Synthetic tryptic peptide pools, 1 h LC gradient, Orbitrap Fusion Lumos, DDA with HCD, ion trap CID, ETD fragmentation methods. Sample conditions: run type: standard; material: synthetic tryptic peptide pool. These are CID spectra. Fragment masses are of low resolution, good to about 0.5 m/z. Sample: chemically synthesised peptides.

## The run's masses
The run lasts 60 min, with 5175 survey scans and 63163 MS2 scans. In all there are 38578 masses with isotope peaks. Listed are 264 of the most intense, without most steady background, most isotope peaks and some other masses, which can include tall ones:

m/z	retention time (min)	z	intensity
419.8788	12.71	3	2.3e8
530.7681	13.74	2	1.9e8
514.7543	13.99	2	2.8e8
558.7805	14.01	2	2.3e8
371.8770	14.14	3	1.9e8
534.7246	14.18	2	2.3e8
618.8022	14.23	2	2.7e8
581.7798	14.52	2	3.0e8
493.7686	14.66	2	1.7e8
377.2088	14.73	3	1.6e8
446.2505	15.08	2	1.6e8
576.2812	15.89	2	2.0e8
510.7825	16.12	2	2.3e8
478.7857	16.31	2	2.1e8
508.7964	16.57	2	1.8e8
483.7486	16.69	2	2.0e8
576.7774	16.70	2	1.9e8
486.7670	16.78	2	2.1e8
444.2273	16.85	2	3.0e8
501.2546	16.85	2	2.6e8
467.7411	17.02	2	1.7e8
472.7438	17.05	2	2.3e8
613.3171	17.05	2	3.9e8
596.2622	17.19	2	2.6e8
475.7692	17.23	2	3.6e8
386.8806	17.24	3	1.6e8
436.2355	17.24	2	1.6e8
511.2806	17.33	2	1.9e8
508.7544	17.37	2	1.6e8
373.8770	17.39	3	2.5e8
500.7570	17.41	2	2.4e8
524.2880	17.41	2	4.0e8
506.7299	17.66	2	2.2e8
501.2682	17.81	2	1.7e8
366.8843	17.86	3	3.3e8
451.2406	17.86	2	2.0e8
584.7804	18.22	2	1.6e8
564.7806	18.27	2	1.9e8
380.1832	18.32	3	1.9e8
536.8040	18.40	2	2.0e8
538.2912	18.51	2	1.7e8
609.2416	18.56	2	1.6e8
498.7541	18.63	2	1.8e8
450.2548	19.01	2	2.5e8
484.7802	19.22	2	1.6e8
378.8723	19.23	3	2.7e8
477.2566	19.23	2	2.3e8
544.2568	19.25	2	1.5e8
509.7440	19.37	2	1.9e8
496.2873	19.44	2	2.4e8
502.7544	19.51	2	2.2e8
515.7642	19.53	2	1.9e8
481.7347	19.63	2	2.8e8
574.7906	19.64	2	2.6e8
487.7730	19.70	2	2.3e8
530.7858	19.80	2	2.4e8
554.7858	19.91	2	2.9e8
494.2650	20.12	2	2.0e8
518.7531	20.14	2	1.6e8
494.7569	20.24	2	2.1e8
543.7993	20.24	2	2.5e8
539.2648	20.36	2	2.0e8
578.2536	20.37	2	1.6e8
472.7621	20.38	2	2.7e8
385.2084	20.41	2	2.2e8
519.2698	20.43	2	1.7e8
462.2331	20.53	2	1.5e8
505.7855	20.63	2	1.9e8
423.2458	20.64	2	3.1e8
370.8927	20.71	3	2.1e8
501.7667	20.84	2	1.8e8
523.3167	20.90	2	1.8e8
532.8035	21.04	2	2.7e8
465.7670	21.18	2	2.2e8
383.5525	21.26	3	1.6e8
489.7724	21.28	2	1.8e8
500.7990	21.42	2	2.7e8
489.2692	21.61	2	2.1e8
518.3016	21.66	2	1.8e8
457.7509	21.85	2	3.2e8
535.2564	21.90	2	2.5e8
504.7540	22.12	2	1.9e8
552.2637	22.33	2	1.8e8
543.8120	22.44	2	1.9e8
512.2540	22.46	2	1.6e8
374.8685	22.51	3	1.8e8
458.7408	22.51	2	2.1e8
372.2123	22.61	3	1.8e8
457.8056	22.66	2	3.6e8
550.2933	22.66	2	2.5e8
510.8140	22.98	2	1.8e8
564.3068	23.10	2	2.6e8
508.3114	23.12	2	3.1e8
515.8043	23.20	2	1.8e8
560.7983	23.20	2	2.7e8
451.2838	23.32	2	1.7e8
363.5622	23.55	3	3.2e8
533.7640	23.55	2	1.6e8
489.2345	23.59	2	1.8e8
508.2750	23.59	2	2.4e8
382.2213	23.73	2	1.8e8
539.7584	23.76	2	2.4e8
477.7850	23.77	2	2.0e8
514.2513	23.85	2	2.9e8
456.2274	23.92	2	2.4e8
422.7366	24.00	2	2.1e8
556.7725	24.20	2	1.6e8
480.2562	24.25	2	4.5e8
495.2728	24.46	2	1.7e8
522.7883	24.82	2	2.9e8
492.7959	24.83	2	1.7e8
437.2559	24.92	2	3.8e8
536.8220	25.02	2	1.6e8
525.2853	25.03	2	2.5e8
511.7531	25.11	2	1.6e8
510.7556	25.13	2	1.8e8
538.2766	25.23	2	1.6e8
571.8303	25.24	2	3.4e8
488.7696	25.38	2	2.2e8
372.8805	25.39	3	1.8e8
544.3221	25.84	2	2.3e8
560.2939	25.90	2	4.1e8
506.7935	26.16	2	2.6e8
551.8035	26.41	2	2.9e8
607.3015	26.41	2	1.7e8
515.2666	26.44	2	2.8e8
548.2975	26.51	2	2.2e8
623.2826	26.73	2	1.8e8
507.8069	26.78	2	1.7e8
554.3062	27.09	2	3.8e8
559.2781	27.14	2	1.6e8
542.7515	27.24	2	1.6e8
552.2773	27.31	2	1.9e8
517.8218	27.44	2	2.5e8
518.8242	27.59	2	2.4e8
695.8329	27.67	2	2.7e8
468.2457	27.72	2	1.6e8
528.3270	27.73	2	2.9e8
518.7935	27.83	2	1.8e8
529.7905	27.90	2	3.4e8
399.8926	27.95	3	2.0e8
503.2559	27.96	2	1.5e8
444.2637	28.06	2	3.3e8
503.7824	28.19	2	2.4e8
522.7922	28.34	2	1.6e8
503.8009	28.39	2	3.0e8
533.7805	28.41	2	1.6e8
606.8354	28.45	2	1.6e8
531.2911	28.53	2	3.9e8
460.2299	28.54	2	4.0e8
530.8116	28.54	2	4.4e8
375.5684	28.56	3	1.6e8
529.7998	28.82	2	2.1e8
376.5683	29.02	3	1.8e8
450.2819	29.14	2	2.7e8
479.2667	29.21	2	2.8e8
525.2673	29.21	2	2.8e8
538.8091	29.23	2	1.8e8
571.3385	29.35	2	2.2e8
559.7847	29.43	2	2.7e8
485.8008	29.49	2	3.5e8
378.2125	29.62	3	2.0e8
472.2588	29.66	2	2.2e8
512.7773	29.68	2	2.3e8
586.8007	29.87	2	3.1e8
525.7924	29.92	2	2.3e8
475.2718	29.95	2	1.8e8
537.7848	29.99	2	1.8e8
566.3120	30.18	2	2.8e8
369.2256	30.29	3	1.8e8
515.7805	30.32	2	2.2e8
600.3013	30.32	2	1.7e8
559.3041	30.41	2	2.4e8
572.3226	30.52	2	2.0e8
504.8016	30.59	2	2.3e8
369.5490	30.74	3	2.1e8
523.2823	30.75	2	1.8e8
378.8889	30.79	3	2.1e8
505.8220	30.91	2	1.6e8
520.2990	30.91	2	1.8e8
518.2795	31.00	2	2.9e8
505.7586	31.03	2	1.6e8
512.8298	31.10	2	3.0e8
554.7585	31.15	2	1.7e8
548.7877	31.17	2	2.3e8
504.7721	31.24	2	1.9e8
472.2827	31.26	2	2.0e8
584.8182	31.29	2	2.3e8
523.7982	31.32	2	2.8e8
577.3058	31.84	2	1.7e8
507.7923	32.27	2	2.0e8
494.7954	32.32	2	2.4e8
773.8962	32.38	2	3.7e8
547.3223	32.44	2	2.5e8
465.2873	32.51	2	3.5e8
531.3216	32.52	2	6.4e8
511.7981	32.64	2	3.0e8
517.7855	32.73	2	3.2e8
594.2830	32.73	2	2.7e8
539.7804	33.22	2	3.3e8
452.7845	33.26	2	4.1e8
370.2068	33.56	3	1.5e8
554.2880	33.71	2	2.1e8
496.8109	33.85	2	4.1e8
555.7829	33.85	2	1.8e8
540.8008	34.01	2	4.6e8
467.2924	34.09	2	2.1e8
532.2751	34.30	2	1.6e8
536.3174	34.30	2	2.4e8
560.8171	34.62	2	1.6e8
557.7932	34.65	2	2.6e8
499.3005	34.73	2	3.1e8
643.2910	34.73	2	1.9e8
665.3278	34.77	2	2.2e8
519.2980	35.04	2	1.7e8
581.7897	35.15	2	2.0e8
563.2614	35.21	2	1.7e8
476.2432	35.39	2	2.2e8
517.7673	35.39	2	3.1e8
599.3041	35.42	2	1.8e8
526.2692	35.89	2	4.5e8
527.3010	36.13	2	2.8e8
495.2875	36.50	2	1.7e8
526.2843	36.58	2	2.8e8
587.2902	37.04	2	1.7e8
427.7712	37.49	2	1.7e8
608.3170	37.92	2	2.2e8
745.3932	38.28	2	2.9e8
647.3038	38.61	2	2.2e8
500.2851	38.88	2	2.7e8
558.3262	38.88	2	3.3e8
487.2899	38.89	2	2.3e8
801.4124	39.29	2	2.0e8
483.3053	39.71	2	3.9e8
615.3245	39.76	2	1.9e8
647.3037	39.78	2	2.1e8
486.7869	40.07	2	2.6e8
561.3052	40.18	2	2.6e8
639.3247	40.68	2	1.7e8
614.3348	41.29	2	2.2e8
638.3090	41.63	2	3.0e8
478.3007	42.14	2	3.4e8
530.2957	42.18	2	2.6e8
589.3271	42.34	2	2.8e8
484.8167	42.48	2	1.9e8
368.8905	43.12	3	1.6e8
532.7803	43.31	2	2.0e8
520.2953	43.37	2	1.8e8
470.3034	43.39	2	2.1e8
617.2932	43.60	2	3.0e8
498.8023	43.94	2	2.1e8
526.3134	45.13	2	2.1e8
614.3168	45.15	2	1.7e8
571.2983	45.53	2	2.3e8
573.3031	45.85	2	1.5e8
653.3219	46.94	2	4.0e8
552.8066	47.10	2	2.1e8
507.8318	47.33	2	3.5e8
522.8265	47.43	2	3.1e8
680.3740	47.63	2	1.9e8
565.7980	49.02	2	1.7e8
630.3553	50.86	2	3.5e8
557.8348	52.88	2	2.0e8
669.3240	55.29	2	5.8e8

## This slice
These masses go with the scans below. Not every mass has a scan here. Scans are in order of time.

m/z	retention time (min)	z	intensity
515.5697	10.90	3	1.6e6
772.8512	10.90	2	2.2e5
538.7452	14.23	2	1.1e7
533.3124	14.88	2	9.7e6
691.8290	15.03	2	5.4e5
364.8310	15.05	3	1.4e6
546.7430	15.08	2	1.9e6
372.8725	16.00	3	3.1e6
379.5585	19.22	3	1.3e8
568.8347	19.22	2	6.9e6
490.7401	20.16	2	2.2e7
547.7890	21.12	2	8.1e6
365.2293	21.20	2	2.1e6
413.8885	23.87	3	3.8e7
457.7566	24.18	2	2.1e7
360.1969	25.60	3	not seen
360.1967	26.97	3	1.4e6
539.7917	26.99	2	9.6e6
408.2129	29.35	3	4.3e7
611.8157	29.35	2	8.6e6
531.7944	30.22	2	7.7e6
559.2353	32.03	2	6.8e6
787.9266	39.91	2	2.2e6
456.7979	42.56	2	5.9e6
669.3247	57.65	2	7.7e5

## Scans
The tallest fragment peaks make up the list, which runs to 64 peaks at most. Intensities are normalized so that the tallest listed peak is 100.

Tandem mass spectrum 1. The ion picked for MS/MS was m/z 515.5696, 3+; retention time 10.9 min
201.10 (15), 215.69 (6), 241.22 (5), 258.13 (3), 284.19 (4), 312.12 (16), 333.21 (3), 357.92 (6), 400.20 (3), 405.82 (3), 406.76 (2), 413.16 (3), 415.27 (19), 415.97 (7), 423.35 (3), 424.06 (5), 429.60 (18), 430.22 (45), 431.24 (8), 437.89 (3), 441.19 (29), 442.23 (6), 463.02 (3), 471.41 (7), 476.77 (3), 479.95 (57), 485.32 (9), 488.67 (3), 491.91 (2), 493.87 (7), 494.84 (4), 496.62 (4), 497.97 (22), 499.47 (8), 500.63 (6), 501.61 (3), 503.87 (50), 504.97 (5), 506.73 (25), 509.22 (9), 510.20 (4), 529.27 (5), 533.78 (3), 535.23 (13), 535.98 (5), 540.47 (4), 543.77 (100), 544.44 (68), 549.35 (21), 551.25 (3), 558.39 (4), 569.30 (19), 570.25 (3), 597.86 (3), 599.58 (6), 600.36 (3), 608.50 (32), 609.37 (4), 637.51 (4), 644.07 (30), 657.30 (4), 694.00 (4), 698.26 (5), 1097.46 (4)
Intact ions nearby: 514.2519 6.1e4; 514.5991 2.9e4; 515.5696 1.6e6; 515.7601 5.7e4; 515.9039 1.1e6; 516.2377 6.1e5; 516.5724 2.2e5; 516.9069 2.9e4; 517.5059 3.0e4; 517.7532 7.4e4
Annotation: y3 +ASR = 333.21, y4 +P = 430.22, y7²⁺ +DRQ = 415.27, y8²⁺ +E = 479.95, y10²⁺ +GA = 543.77, y11²⁺ +E = 608.50, y12²⁺ +A = 644.07, y12³⁺ = 429.60, b3-H2O = 312.12, b4-H2O = 441.19, b6-H2O = 569.30, b7-H2O = 698.26, b9-H2O²⁺ = 485.32, b10-H2O = 1097.46, b10-H2O²⁺ = 549.35, y9-NH3²⁺ or y9-H2O²⁺ = 506.73, y10-NH3²⁺ or y10-H2O²⁺ = 535.23, y4 M+1 = 431.24, b4-H2O M+1 = 442.23, b6-H2O M+1 = 570.25
Likeliest peptide: EEAEGAEDRQPASR
ID confidence: 0.99

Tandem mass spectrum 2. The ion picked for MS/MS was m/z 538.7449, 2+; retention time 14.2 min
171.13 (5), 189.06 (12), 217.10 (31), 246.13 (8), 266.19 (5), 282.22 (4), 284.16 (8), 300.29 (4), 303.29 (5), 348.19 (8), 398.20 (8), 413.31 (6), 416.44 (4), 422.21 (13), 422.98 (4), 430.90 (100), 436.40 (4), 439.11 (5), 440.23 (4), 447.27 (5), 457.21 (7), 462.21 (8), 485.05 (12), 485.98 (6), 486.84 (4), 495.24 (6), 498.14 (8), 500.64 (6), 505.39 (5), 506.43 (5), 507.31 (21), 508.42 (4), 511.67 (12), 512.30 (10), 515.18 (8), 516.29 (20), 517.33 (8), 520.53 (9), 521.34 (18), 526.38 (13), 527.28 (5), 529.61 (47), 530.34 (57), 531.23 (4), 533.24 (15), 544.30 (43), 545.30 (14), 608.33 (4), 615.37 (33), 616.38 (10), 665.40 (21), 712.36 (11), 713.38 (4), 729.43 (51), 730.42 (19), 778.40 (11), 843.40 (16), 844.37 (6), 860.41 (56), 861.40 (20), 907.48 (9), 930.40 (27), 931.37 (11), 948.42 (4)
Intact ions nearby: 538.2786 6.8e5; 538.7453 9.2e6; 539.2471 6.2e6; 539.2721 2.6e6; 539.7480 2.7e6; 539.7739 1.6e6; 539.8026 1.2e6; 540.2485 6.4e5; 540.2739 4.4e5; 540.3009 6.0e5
Annotation: y2 +HK = 284.16, y3 +Y = 447.27, y4 +P = 544.30, y5 +A = 615.37, y6 +N = 729.43, y7 +M = 860.41, y7²⁺ = 430.90, y8²⁺ +E = 495.24, b2 +SE = 217.10, b3 +M = 348.19, b4 +N = 462.21, b5 +A = 533.24, b8 +PYH = 930.40, y2-H2O = 266.19, y6-NH3 = 712.36, y7-NH3 = 843.40, b5-H2O = 515.18, b5-NH3 = 516.29, a2 = 189.06, prec-H2O²⁺ = 529.61, b5-NH3 M+1 = 517.33, y4 M+1 = 545.30, y5 M+1 = 616.38, y6-NH3 M+1 = 713.38, y6 M+1 = 730.42, y7-NH3 M+1 = 844.37, y7 M+1 = 861.40, b8 M+1 = 931.37
Likeliest peptide: SEMNAPYHK
ID confidence: 0.99

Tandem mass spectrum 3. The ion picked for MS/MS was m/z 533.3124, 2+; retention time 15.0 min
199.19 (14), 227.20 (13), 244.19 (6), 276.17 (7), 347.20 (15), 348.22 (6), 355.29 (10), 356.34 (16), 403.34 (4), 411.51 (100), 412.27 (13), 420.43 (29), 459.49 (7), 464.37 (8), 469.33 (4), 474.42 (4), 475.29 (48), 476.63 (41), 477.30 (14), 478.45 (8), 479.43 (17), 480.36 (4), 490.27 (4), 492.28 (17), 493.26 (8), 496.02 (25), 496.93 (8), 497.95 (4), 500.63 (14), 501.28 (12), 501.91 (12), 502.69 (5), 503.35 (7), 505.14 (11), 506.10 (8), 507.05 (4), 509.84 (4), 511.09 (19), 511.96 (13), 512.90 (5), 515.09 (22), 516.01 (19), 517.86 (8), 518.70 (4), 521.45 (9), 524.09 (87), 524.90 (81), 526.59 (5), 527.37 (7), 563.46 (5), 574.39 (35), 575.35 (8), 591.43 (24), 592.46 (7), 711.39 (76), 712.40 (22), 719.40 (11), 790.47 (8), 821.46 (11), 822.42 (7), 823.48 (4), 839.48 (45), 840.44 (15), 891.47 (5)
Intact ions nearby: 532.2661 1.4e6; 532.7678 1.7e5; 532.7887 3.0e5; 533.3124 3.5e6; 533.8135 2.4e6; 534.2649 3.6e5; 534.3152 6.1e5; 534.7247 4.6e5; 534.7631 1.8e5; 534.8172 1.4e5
Annotation: y2 +TR = 276.17, y3 +A = 347.20, y4 +Q = 475.29, y5 +V = 574.39, y6 +H = 711.39, y6²⁺ = 356.34, y7 +Q = 839.48, y7²⁺ = 420.43, y8²⁺ +L = 476.63, b2 +IL = 227.20, b3 +Q = 355.29, b4 +H = 492.28, b5 +V = 591.43, b6 +Q = 719.40, b7 +A = 790.47, b8 +T = 891.47, y7-H2O = 821.46, b4-H2O = 474.42, a2 = 199.19, a4 = 464.37, a5 = 563.46, prec-H2O²⁺ = 524.09, y5 M+1 = 575.35, b5 M+1 = 592.46, y6 M+1 = 712.40, y7 M+1 = 840.44
Likeliest peptide: ILQHVQATR
ID confidence: 0.99

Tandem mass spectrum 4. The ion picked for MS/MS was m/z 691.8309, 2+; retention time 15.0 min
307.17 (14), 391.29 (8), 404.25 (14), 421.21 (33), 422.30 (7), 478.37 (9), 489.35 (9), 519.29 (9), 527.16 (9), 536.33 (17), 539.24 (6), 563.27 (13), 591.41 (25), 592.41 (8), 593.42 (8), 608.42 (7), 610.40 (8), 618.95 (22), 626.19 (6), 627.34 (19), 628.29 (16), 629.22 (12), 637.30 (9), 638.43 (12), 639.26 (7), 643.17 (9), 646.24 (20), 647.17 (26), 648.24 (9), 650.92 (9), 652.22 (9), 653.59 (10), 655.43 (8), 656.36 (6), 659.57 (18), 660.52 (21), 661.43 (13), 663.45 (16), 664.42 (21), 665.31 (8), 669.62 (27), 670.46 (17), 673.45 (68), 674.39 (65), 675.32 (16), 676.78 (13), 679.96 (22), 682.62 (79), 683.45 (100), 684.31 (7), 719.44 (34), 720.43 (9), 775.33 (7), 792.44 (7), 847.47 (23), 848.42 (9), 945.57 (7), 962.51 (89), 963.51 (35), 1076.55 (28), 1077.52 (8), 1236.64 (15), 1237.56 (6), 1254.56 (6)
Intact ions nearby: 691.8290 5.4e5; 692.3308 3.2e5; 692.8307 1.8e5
Annotation: y2 +C[+57.0215]K = 307.17, y3 +N = 421.21, y4 +D = 536.33, y5 +Q = 664.42, y6 +Q = 792.44, b3 +RAY = 391.29, b4 +S = 478.37, b5 +L = 591.41, b6 +Q = 719.44, b7 +Q = 847.47, b8 +D = 962.51, b9 +N = 1076.55, b10 +C[+57.0215] = 1236.64, b10²⁺ = 618.95, y3-NH3 = 404.25, y4-NH3 = 519.29, y6-NH3 = 775.33, b8-NH3 = 945.57, prec-H2O²⁺ = 682.62, y3 M+1 = 422.30, b5 M+1 = 592.41, y5 M+1 = 665.31, b6 M+1 = 720.43, b7 M+1 = 848.42, b8 M+1 = 963.51, b9 M+1 = 1077.52, b10 M+1 = 1237.56
Likeliest peptide: RAYSLQQDNC[+57.0215]K
ID confidence: 0.99

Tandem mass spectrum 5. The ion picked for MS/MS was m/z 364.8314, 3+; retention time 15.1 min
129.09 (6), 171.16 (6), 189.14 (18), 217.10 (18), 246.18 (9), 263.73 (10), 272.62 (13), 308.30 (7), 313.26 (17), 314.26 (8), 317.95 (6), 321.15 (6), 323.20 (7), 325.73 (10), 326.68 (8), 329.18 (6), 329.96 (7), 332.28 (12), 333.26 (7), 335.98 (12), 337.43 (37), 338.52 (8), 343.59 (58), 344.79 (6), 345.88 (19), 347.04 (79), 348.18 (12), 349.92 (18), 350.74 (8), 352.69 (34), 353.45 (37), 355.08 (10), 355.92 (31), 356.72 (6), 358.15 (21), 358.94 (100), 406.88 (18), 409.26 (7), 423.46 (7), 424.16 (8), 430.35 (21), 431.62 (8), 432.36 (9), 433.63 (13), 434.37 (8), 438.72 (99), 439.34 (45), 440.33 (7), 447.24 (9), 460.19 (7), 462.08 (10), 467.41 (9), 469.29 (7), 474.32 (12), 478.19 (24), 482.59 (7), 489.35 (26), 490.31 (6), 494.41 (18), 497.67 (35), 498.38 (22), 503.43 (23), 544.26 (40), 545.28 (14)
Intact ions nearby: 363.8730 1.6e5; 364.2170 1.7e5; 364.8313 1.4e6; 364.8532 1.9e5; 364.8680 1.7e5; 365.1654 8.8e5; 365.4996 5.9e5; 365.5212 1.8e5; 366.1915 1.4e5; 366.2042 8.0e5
Against scan 2, this peptide measures about 16.00 Da heavier. The peaks in common include scan 2's b2, y3 and y4. Moved by the same mass, divided by the ion's charge: scan 2's b4 to 478.19, y7²⁺ to 438.72, y8²⁺ to 503.43.
Annotation: y3 +YHK = 447.24, y4 +P = 544.26, y4²⁺ = 272.62, y5²⁺ +A = 308.30, y7²⁺ +M[+15.9949]N = 438.72, y8²⁺ +E = 503.43, b2 +SE = 217.10, b4 +M[+15.9949]N = 478.19, y1-H2O = 129.09, a2 = 189.14, prec-H2O³⁺ = 358.94, y4 M+1 = 545.28
Likeliest peptide: SEM[+15.9949]NAPYHK
ID confidence: 0.95

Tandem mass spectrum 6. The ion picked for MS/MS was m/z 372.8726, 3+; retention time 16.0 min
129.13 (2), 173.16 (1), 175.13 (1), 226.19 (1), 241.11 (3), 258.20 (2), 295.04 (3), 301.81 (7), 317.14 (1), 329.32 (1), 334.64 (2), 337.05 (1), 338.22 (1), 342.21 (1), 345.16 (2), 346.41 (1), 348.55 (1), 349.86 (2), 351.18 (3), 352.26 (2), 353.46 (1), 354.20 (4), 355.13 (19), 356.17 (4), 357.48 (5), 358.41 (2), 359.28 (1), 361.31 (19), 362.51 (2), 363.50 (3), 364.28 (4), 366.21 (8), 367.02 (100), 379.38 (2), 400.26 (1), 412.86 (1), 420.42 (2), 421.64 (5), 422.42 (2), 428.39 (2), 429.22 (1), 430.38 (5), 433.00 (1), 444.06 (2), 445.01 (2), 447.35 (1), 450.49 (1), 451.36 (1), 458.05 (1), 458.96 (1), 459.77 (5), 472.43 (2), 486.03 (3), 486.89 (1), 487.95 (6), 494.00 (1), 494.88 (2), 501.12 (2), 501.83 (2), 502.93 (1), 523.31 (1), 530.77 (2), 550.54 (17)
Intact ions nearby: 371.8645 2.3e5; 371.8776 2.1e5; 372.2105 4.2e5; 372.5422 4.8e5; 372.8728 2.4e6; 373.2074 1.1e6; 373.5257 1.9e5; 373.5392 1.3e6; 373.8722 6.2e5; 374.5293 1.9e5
Annotation: y6²⁺ = 366.21, y7²⁺ +Q = 430.38, y8²⁺ +E = 494.88, b6²⁺ = 351.18, b2-NH3 = 241.11, prec-H2O³⁺ = 367.02
Likeliest peptide: QEQESVRLK
ID confidence: 0.98

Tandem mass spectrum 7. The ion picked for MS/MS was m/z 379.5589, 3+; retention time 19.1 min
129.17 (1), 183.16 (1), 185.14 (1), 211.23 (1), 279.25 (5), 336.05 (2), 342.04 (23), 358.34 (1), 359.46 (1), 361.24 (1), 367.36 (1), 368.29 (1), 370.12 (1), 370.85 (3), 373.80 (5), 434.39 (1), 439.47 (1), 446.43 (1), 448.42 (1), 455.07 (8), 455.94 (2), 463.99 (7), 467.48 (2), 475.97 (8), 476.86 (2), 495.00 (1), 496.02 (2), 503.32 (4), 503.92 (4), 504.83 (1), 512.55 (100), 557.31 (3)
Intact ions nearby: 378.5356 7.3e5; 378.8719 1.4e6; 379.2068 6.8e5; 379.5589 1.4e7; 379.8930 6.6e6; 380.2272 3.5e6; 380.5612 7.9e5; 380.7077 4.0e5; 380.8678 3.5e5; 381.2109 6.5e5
Annotation: y4 = 557.31, y4²⁺ = 279.25, y7²⁺ +QLK = 463.99, y8²⁺ +P = 512.55, y8³⁺ = 342.04, prec-H2O³⁺ = 373.80
Likeliest peptide: LPQLKHC[+57.0215]IK
ID confidence: 0.99

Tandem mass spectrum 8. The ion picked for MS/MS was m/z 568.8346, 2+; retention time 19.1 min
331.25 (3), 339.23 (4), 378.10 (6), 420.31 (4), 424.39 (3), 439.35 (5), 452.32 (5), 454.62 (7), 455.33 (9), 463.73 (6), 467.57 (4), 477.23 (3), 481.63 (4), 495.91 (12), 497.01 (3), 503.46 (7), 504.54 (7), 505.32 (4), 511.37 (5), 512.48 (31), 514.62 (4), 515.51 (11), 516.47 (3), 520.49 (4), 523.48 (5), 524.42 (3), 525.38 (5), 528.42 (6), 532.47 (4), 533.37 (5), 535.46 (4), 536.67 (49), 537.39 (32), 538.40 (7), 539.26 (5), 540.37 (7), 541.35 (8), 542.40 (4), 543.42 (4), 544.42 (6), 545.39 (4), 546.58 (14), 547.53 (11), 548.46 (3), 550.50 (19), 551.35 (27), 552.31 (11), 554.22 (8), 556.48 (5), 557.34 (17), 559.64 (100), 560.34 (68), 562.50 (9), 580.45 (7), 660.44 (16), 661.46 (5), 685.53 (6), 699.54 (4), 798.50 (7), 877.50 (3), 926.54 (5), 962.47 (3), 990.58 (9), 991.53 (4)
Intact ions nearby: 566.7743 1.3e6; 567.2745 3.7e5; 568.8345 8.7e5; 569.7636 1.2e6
Annotation: y3 +C[+57.0215]IK = 420.31, y4 +H = 557.34, y5 +K = 685.53, y6 +L = 798.50, y7 +Q = 926.54, y8²⁺ +P = 512.48, b3 +LPQ = 339.23, b4 +L = 452.32, b5 +K = 580.45, b7 +HC[+57.0215] = 877.50, b8 +I = 990.58, b8²⁺ = 495.91, y4-NH3 = 540.37, b5-H2O = 562.50, b6-H2O = 699.54, prec-H2O²⁺ = 559.64, b8 M+1 = 991.53
Likeliest peptide: LPQLKHC[+57.0215]IK
ID confidence: 0.99

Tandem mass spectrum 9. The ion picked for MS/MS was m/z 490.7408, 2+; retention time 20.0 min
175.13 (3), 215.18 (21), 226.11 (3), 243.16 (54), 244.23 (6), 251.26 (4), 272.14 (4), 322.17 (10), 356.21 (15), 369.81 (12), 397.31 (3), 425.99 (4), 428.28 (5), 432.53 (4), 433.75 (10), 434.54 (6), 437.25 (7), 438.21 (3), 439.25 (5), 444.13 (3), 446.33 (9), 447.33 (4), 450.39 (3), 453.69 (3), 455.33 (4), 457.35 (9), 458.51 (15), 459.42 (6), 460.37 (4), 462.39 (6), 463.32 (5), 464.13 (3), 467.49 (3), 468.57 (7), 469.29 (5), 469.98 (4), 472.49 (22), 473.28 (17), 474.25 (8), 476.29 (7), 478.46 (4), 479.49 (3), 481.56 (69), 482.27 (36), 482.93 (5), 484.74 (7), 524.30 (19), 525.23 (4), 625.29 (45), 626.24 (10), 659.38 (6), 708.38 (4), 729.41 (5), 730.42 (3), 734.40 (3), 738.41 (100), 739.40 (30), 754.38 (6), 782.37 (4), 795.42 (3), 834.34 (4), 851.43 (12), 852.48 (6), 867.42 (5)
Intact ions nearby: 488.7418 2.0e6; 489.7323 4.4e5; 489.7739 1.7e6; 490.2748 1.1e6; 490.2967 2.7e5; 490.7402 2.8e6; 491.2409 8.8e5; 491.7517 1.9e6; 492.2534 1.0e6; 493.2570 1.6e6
Annotation: y1 +R = 175.13, y2 +M[+15.9949] = 322.17, y3 +D = 437.25, y4 +S = 524.30, y5 +T = 625.29, y6 +I = 738.41, y6²⁺ = 369.81, y7 +E = 867.42, b2 +IE = 243.16, b3 +I = 356.21, b4 +T = 457.35, b6 +SD = 659.38, b4-H2O = 439.25, a2 = 215.18, prec-H2O²⁺ = 481.56, y4 M+1 = 525.23, y5 M+1 = 626.24, y6 M+1 = 739.40
Likeliest peptide: IEITSDM[+15.9949]R
ID confidence: 0.99

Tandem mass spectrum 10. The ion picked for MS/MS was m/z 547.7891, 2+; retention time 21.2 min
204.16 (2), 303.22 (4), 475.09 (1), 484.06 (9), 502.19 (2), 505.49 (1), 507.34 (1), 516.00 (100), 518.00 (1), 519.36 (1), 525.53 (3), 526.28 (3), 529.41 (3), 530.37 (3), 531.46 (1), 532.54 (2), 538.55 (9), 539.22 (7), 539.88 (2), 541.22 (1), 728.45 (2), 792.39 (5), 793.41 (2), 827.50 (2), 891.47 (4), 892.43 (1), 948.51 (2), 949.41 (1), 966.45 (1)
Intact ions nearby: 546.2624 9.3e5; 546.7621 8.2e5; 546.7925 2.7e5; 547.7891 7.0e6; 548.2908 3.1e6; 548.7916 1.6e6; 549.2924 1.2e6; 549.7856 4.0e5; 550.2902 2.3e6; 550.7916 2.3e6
Annotation: y2 +GK = 204.16, y3 +V = 303.22, b6 = 792.39, b7 +V = 891.47, b8 +G = 948.51, prec-H2O²⁺ = 538.55, b6 M+1 = 793.41, b7 M+1 = 892.43, b8 M+1 = 949.41
Likeliest peptide: M[+15.9949]M[+15.9949]VRLEVGK
ID confidence: 0.90

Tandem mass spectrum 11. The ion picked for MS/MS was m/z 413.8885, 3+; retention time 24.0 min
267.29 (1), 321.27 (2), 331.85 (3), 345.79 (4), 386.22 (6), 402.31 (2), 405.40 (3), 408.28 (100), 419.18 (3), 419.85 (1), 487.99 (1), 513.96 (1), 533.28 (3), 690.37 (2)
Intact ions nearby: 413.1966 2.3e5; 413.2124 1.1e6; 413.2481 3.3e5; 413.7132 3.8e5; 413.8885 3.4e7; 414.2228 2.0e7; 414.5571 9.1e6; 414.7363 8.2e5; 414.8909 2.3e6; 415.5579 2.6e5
Annotation: y3 +PNR = 386.22, b5-NH3 = 690.37, prec-H2O³⁺ = 408.28
Likeliest peptide: QHRWVFPNR
ID confidence: 0.90

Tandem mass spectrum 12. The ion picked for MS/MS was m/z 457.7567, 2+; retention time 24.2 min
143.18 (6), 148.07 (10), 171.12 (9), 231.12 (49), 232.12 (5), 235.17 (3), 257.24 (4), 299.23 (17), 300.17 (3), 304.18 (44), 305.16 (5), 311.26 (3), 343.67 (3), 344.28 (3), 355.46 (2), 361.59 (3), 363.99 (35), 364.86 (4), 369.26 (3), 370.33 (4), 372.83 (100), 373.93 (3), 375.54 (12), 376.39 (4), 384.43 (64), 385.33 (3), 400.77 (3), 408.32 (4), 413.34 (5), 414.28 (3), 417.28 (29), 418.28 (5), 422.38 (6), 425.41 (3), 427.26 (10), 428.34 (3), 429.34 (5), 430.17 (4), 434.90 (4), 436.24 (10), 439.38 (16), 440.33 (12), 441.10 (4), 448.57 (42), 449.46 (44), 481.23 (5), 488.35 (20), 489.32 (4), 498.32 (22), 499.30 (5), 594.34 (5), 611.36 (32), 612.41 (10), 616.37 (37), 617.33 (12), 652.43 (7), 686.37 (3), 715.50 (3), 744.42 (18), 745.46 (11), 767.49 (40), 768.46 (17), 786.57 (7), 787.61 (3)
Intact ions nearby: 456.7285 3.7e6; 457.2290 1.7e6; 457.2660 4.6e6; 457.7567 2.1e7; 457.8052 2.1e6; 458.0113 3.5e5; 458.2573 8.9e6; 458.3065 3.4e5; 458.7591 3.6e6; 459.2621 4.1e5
Annotation: y1 +E = 148.07, y2 +R = 304.18, y3 +L = 417.28, y4 +A = 488.35, y5 +Q = 616.37, y6 +Q = 744.42, y6²⁺ = 372.83, b2 +GI = 171.12, b3 +Q = 299.23, b4 +Q = 427.26, b5 +A = 498.32, b6 +L = 611.36, b7 +R = 767.49, b7²⁺ = 384.43, b5-NH3 = 481.23, b6-NH3 = 594.34, a2 = 143.18, prec-H2O²⁺ = 448.57, y3 M+1 = 418.28, b4 M+1 = 428.34, y4 M+1 = 489.32, b5 M+1 = 499.30, b6 M+1 = 612.41, y5 M+1 = 617.33, y6 M+1 = 745.46, b7 M+1 = 768.46
Likeliest peptide: GIQQALRE
ID confidence: 0.99

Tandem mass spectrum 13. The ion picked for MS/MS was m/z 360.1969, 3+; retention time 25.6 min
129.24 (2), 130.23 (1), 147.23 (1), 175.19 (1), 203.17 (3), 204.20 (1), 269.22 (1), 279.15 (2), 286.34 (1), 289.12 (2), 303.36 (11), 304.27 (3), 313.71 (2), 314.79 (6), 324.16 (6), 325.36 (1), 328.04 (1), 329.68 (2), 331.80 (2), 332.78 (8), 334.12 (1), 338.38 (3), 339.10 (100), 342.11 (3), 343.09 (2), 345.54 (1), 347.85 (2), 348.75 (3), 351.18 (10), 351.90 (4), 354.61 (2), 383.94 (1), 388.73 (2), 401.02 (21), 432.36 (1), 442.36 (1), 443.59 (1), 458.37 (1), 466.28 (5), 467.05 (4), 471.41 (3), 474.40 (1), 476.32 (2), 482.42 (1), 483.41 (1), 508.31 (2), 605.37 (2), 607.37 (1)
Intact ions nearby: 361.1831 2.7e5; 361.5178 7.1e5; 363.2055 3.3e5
Annotation: y3 +VGK = 303.36, y6²⁺ +RLE = 351.18, y7²⁺ +V = 401.02, y8²⁺ +M = 466.28, b5²⁺ = 324.16
Likeliest peptide: M[+15.9949]MVRLEVGK
ID confidence: 0.70
Also possible: MM[+15.9949]VRLEVGK, probability 0.30

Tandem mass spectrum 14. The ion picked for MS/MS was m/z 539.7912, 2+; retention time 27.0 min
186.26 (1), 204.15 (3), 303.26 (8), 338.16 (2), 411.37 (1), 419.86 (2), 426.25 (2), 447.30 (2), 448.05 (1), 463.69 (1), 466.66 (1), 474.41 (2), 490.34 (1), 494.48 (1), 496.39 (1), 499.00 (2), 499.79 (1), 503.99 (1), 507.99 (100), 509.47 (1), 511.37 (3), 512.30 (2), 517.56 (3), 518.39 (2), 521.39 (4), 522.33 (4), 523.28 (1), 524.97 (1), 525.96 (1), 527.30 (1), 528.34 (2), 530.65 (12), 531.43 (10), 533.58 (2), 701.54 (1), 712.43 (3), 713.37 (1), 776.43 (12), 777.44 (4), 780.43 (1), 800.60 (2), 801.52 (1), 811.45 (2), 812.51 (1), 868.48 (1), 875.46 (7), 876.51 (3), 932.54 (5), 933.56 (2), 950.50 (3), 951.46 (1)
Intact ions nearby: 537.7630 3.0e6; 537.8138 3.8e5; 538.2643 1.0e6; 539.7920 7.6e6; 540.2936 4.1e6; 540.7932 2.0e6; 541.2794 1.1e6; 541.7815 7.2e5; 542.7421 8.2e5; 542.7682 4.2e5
Compared with scan 10, this peptide measures about 16.00 Da lighter. The peaks in common include that scan's y2 and y3. Moved by the same mass: scan 10's b6 to 776.43, b7 to 875.46, b8 to 932.54.
Annotation: y2 +GK = 204.15, y3 +V = 303.26, b6 = 776.43, b7 +V = 875.46, b8 +G = 932.54, prec-H2O²⁺ = 530.65, b6 M+1 = 777.44, b7 M+1 = 876.51, b8 M+1 = 933.56
Likeliest peptide: MM[+15.9949]VRLEVGK
ID confidence: 0.85
Also possible: M[+15.9949]MVRLEVGK, probability 0.10

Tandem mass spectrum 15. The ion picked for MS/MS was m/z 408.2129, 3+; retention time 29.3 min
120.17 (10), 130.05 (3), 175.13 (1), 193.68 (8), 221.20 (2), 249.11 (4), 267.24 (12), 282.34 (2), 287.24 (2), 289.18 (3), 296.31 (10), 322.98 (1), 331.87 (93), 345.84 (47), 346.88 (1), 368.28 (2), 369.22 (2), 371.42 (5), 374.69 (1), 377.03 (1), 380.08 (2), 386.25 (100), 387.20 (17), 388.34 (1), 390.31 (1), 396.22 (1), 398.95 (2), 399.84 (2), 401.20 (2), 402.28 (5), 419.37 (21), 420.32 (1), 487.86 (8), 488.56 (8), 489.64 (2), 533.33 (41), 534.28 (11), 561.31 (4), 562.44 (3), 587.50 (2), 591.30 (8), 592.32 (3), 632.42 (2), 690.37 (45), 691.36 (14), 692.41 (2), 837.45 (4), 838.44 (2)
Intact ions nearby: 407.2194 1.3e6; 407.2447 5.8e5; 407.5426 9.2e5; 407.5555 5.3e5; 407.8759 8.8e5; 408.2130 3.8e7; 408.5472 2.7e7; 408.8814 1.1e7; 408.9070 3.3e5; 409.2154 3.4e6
Annotation: y2 +NR = 289.18, y3 +P = 386.25, y3²⁺ = 193.68, y4 +F = 533.33, y4²⁺ = 267.24, y5 +V = 632.42, y7²⁺ +RW = 487.86, y8³⁺ +H = 371.42, b2 +[-17.0265]-QH = 249.11, b4 +RW = 591.30, b4²⁺ = 296.31, b5 +V = 690.37, b5²⁺ = 345.84, b6 +F = 837.45, b6²⁺ = 419.37, b4-H2O²⁺ = 287.24, prec-H2O³⁺ = 402.28, imm. F = 120.17, y4 M+1 = 534.28, b4 M+1 = 592.32, b5 M+1 = 691.36, b6 M+1 = 838.44
Likeliest peptide: [-17.0265]-QHRWVFPNR
ID confidence: 0.99

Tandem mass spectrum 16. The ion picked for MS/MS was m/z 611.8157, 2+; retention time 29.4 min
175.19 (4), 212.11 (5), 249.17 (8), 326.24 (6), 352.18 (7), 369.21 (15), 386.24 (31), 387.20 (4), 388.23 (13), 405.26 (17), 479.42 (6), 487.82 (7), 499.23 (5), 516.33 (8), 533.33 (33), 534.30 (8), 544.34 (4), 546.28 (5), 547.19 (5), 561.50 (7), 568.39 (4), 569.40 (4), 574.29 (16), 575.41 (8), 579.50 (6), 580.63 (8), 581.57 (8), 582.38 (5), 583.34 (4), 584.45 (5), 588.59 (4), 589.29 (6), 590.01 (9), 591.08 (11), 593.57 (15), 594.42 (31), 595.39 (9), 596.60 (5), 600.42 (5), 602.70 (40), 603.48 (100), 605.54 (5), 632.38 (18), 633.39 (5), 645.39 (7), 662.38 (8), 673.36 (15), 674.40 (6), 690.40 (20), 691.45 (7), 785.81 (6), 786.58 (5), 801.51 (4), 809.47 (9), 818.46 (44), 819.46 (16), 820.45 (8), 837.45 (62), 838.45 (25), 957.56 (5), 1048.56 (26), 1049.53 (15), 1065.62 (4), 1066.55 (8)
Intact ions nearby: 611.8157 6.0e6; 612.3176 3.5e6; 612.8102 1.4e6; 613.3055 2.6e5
Same neutral mass as scan 15, at another charge and at about the same time. Shared peaks include scan 15's b2, b5, b6, y3, y4, y5 and y7²⁺.
Annotation: y1 +R = 175.19, y3 +PN = 386.24, y4 +F = 533.33, y5 +V = 632.38, y6 +W = 818.46, y7²⁺ +R = 487.82, b2 +[-17.0265]-QH = 249.17, b3 +R = 405.26, b5 +WV = 690.40, b6 +F = 837.45, b8 +PN = 1048.56, y3-NH3 = 369.21, y4-NH3 = 516.33, y6-NH3 = 801.51, y7-NH3 = 957.56, b3-NH3 = 388.23, b4-NH3 = 574.29, b5-NH3 = 673.36, a5 = 662.38, a6 = 809.47, prec-H2O²⁺ = 602.70, y4 M+1 = 534.30, b4-NH3 M+1 = 575.41, y5 M+1 = 633.39, b5-NH3 M+1 = 674.40, b5 M+1 = 691.45, b6 M+1 = 838.45, b8 M+1 = 1049.53
Likeliest peptide: [-17.0265]-QHRWVFPNR
ID confidence: 0.99

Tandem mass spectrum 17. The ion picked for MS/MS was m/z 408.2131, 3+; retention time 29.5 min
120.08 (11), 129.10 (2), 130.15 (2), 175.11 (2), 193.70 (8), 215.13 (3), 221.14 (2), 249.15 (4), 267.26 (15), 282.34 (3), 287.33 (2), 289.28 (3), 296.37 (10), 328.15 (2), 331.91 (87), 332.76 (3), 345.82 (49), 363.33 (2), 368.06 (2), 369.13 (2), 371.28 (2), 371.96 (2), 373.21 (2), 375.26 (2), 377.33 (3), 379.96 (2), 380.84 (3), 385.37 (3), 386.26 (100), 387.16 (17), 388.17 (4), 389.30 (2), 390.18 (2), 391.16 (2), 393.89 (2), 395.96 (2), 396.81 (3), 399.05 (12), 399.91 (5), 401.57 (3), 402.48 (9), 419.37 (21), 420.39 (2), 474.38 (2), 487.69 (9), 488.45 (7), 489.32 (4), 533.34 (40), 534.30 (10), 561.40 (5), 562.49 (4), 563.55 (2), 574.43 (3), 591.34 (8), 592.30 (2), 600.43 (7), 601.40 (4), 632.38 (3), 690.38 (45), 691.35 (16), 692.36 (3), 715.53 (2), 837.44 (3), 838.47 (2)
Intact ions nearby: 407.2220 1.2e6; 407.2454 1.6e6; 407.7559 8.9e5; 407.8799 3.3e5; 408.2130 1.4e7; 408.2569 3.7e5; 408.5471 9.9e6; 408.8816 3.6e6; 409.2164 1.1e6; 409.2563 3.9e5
Same precursor as scan 15 and at about the same time. Recurring here: that scan's b6²⁺, y2, y3, y3²⁺, y4, y4²⁺, y5 and y7²⁺.
Annotation: y2 +NR = 289.28, y3 +P = 386.26, y3²⁺ = 193.70, y4 +F = 533.34, y4²⁺ = 267.26, y5 +V = 632.38, y7²⁺ +RW = 487.69, b2 +[-17.0265]-QH = 249.15, b4 +RW = 591.34, b4²⁺ = 296.37, b5 +V = 690.38, b5²⁺ = 345.82, b6 +F = 837.44, b6²⁺ = 419.37, a3 = 377.33, prec-H2O³⁺ = 402.48, imm. F = 120.08, y3 M+1 = 387.16, y4 M+1 = 534.30, b4 M+1 = 592.30, b5 M+1 = 691.35, b6 M+1 = 838.47
Likeliest peptide: [-17.0265]-QHRWVFPNR
ID confidence: 0.99

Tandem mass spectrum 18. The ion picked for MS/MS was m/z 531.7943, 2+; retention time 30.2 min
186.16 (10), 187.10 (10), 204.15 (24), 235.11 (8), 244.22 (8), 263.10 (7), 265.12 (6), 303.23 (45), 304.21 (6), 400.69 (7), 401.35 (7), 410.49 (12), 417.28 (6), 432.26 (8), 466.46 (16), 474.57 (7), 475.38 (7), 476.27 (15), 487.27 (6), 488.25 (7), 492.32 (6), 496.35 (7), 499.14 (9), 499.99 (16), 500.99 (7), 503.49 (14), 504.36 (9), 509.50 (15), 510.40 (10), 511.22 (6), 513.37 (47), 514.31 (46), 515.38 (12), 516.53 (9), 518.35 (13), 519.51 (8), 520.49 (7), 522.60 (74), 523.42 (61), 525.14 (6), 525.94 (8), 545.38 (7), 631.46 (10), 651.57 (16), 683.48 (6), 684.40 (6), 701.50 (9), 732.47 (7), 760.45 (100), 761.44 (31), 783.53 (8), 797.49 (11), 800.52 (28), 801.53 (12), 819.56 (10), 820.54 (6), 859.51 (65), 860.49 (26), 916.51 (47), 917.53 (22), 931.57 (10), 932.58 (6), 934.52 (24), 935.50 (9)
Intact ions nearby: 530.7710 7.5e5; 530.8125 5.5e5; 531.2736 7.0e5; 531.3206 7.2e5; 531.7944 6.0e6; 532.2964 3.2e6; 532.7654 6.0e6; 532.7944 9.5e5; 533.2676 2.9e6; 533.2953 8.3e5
Against scan 14, this peptide measures about 15.99 Da lighter. Shared peaks include scan 14's y2 and y3. Moved by the same mass: that scan's b6 to 760.45, b7 to 859.51, b8 to 916.51.
Annotation: y2 +GK = 204.15, y3 +V = 303.23, y4 +E = 432.26, y5 +L = 545.38, y6 +R = 701.50, y7 +V = 800.52, y7²⁺ = 400.69, y8 +M = 931.57, y8²⁺ = 466.46, b2 +MM = 263.10, b4 +VR = 518.35, b5 +L = 631.46, b6 +E = 760.45, b7 +V = 859.51, b8 +G = 916.51, y2-H2O = 186.16, y2-NH3 = 187.10, y6-H2O = 683.48, y6-NH3 = 684.40, y7-NH3 = 783.53, a2 = 235.11, a6 = 732.47, prec-H2O²⁺ = 522.60, b6 M+1 = 761.44, y7 M+1 = 801.53, b7 M+1 = 860.49, b8 M+1 = 917.53, y8 M+1 = 932.58
Likeliest peptide: MMVRLEVGK
ID confidence: 0.99

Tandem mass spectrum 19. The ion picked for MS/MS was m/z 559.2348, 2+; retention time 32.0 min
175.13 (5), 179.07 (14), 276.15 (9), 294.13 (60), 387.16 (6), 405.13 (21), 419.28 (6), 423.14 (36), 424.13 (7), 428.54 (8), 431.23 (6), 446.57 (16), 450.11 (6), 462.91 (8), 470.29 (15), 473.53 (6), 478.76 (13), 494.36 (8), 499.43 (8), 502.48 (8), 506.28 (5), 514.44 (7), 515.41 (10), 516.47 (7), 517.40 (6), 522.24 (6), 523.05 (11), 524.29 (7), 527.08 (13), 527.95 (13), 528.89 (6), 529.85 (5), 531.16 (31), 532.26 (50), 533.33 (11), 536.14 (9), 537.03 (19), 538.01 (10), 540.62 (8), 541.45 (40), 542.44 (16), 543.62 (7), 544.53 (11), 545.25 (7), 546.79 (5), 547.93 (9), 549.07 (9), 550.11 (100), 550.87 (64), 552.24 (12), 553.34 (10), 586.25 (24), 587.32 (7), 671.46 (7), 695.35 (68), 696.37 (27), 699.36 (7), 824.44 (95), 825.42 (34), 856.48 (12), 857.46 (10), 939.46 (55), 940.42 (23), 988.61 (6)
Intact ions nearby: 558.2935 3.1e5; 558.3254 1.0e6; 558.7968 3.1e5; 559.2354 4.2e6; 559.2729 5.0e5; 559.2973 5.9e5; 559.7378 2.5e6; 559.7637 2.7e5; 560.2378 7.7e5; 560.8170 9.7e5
Annotation: y1 +C[+57.0215] = 179.07, y2 +D = 294.13, y3 +E = 423.14, y4 +Y = 586.25, y5 +L = 699.36, b3 +RFD = 419.28, b4 +L = 532.26, b5 +Y = 695.35, b6 +E = 824.44, b7 +D = 939.46, b7²⁺ = 470.29, y3-H2O = 405.13, b4-H2O = 514.44, a2 or y2-H2O = 276.15, prec-H2O²⁺ = 550.11, y3 M+1 = 424.13, b4 M+1 = 533.33, y4 M+1 = 587.32, b5 M+1 = 696.37, b6 M+1 = 825.42, b7 M+1 = 940.42
Likeliest peptide: RFDLYEDC[+57.0215]
ID confidence: 0.99

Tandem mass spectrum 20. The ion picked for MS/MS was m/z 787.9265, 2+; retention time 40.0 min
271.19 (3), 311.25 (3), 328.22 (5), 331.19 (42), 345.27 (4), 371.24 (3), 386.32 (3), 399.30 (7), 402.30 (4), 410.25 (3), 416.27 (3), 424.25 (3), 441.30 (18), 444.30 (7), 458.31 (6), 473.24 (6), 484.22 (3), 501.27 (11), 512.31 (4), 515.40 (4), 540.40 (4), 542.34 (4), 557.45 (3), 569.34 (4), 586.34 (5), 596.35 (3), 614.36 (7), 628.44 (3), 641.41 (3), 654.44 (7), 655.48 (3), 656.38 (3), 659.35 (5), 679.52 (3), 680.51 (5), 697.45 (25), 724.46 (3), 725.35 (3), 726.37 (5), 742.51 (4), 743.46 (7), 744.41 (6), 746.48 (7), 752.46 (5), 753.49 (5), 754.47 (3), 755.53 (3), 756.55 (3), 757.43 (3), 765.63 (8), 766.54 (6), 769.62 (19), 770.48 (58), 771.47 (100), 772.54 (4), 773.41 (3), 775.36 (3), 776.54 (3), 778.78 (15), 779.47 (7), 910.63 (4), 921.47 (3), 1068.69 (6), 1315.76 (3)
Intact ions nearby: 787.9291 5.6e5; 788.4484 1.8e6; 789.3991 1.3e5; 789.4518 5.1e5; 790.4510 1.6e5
Annotation: y4 = 444.30, y5 +I = 557.45, y6 +P = 654.44, y8 +QQ = 910.63, y10 +GT = 1068.69, b8 = 921.47, b12 = 1315.76, y5-NH3 = 540.40, b7-H2O = 775.36, prec-H2O²⁺ = 778.78, y6 M+1 = 655.48
Likeliest peptide: VDEYGTQQPIALLK
ID confidence: 0.90

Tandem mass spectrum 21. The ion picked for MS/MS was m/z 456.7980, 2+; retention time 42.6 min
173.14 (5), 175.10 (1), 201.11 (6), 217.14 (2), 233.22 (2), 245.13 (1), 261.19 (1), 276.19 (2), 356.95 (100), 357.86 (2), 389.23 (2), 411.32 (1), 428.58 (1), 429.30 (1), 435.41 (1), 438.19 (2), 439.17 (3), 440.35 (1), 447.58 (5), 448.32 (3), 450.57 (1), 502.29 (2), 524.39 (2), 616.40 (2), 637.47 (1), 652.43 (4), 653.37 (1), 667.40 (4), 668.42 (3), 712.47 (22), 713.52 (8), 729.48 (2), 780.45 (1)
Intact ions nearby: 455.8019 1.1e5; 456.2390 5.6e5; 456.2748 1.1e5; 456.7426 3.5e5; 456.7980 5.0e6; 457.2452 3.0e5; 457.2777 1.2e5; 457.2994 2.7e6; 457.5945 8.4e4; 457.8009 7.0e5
Annotation: y3 +LTR = 389.23, y6 +PIL = 712.47, y6²⁺ = 356.95, b2 +SL = 201.11, a2 = 173.14, y6 M+1 = 713.52
Likeliest peptide: SLPILLTR
ID confidence: 0.95

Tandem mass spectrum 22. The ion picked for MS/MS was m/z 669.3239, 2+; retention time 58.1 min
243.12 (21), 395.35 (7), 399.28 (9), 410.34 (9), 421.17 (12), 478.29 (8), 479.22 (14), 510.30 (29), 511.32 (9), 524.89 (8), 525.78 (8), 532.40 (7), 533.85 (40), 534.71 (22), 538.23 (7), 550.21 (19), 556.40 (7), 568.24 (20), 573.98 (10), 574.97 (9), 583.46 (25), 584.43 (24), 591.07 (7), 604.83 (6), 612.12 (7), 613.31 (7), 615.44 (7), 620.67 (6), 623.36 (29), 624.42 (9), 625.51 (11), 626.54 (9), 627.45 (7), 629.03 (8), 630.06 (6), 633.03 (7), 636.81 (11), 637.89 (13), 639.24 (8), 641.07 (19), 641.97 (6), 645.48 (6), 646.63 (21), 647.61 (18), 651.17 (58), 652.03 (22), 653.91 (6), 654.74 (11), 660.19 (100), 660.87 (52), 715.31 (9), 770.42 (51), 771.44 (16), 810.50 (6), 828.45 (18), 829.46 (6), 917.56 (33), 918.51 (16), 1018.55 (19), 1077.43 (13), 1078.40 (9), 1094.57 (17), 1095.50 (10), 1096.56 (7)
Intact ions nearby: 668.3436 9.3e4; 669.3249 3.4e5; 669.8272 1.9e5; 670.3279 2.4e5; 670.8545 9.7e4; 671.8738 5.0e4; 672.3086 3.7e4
Annotation: nothing assigned
Likeliest peptide: no confident match

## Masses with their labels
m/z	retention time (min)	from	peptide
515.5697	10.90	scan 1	EEAEGAEDRQPASR
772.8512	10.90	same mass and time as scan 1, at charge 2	EEAEGAEDRQPASR
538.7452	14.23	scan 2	SEMNAPYHK
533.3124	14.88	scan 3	ILQHVQATR
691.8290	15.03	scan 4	RAYSLQQDNC[+57.0215]K
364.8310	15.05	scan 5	SEM[+15.9949]NAPYHK
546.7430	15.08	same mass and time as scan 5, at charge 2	SEM[+15.9949]NAPYHK
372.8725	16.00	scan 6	QEQESVRLK
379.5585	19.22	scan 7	LPQLKHC[+57.0215]IK
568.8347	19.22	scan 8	LPQLKHC[+57.0215]IK
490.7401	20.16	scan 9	IEITSDM[+15.9949]R
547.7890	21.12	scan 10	M[+15.9949]M[+15.9949]VRLEVGK
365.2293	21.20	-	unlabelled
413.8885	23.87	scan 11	QHRWVFPNR
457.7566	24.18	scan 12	GIQQALRE
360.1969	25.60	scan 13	M[+15.9949]MVRLEVGK (site uncertain)
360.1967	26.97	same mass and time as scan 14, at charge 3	MM[+15.9949]VRLEVGK (site uncertain)
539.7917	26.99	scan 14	MM[+15.9949]VRLEVGK (site uncertain)
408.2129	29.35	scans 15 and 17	[-17.0265]-QHRWVFPNR
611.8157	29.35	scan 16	[-17.0265]-QHRWVFPNR
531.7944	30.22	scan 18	MMVRLEVGK
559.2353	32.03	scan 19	RFDLYEDC[+57.0215]
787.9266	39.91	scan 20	VDEYGTQQPIALLK
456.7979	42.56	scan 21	SLPILLTR
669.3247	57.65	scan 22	unlabelled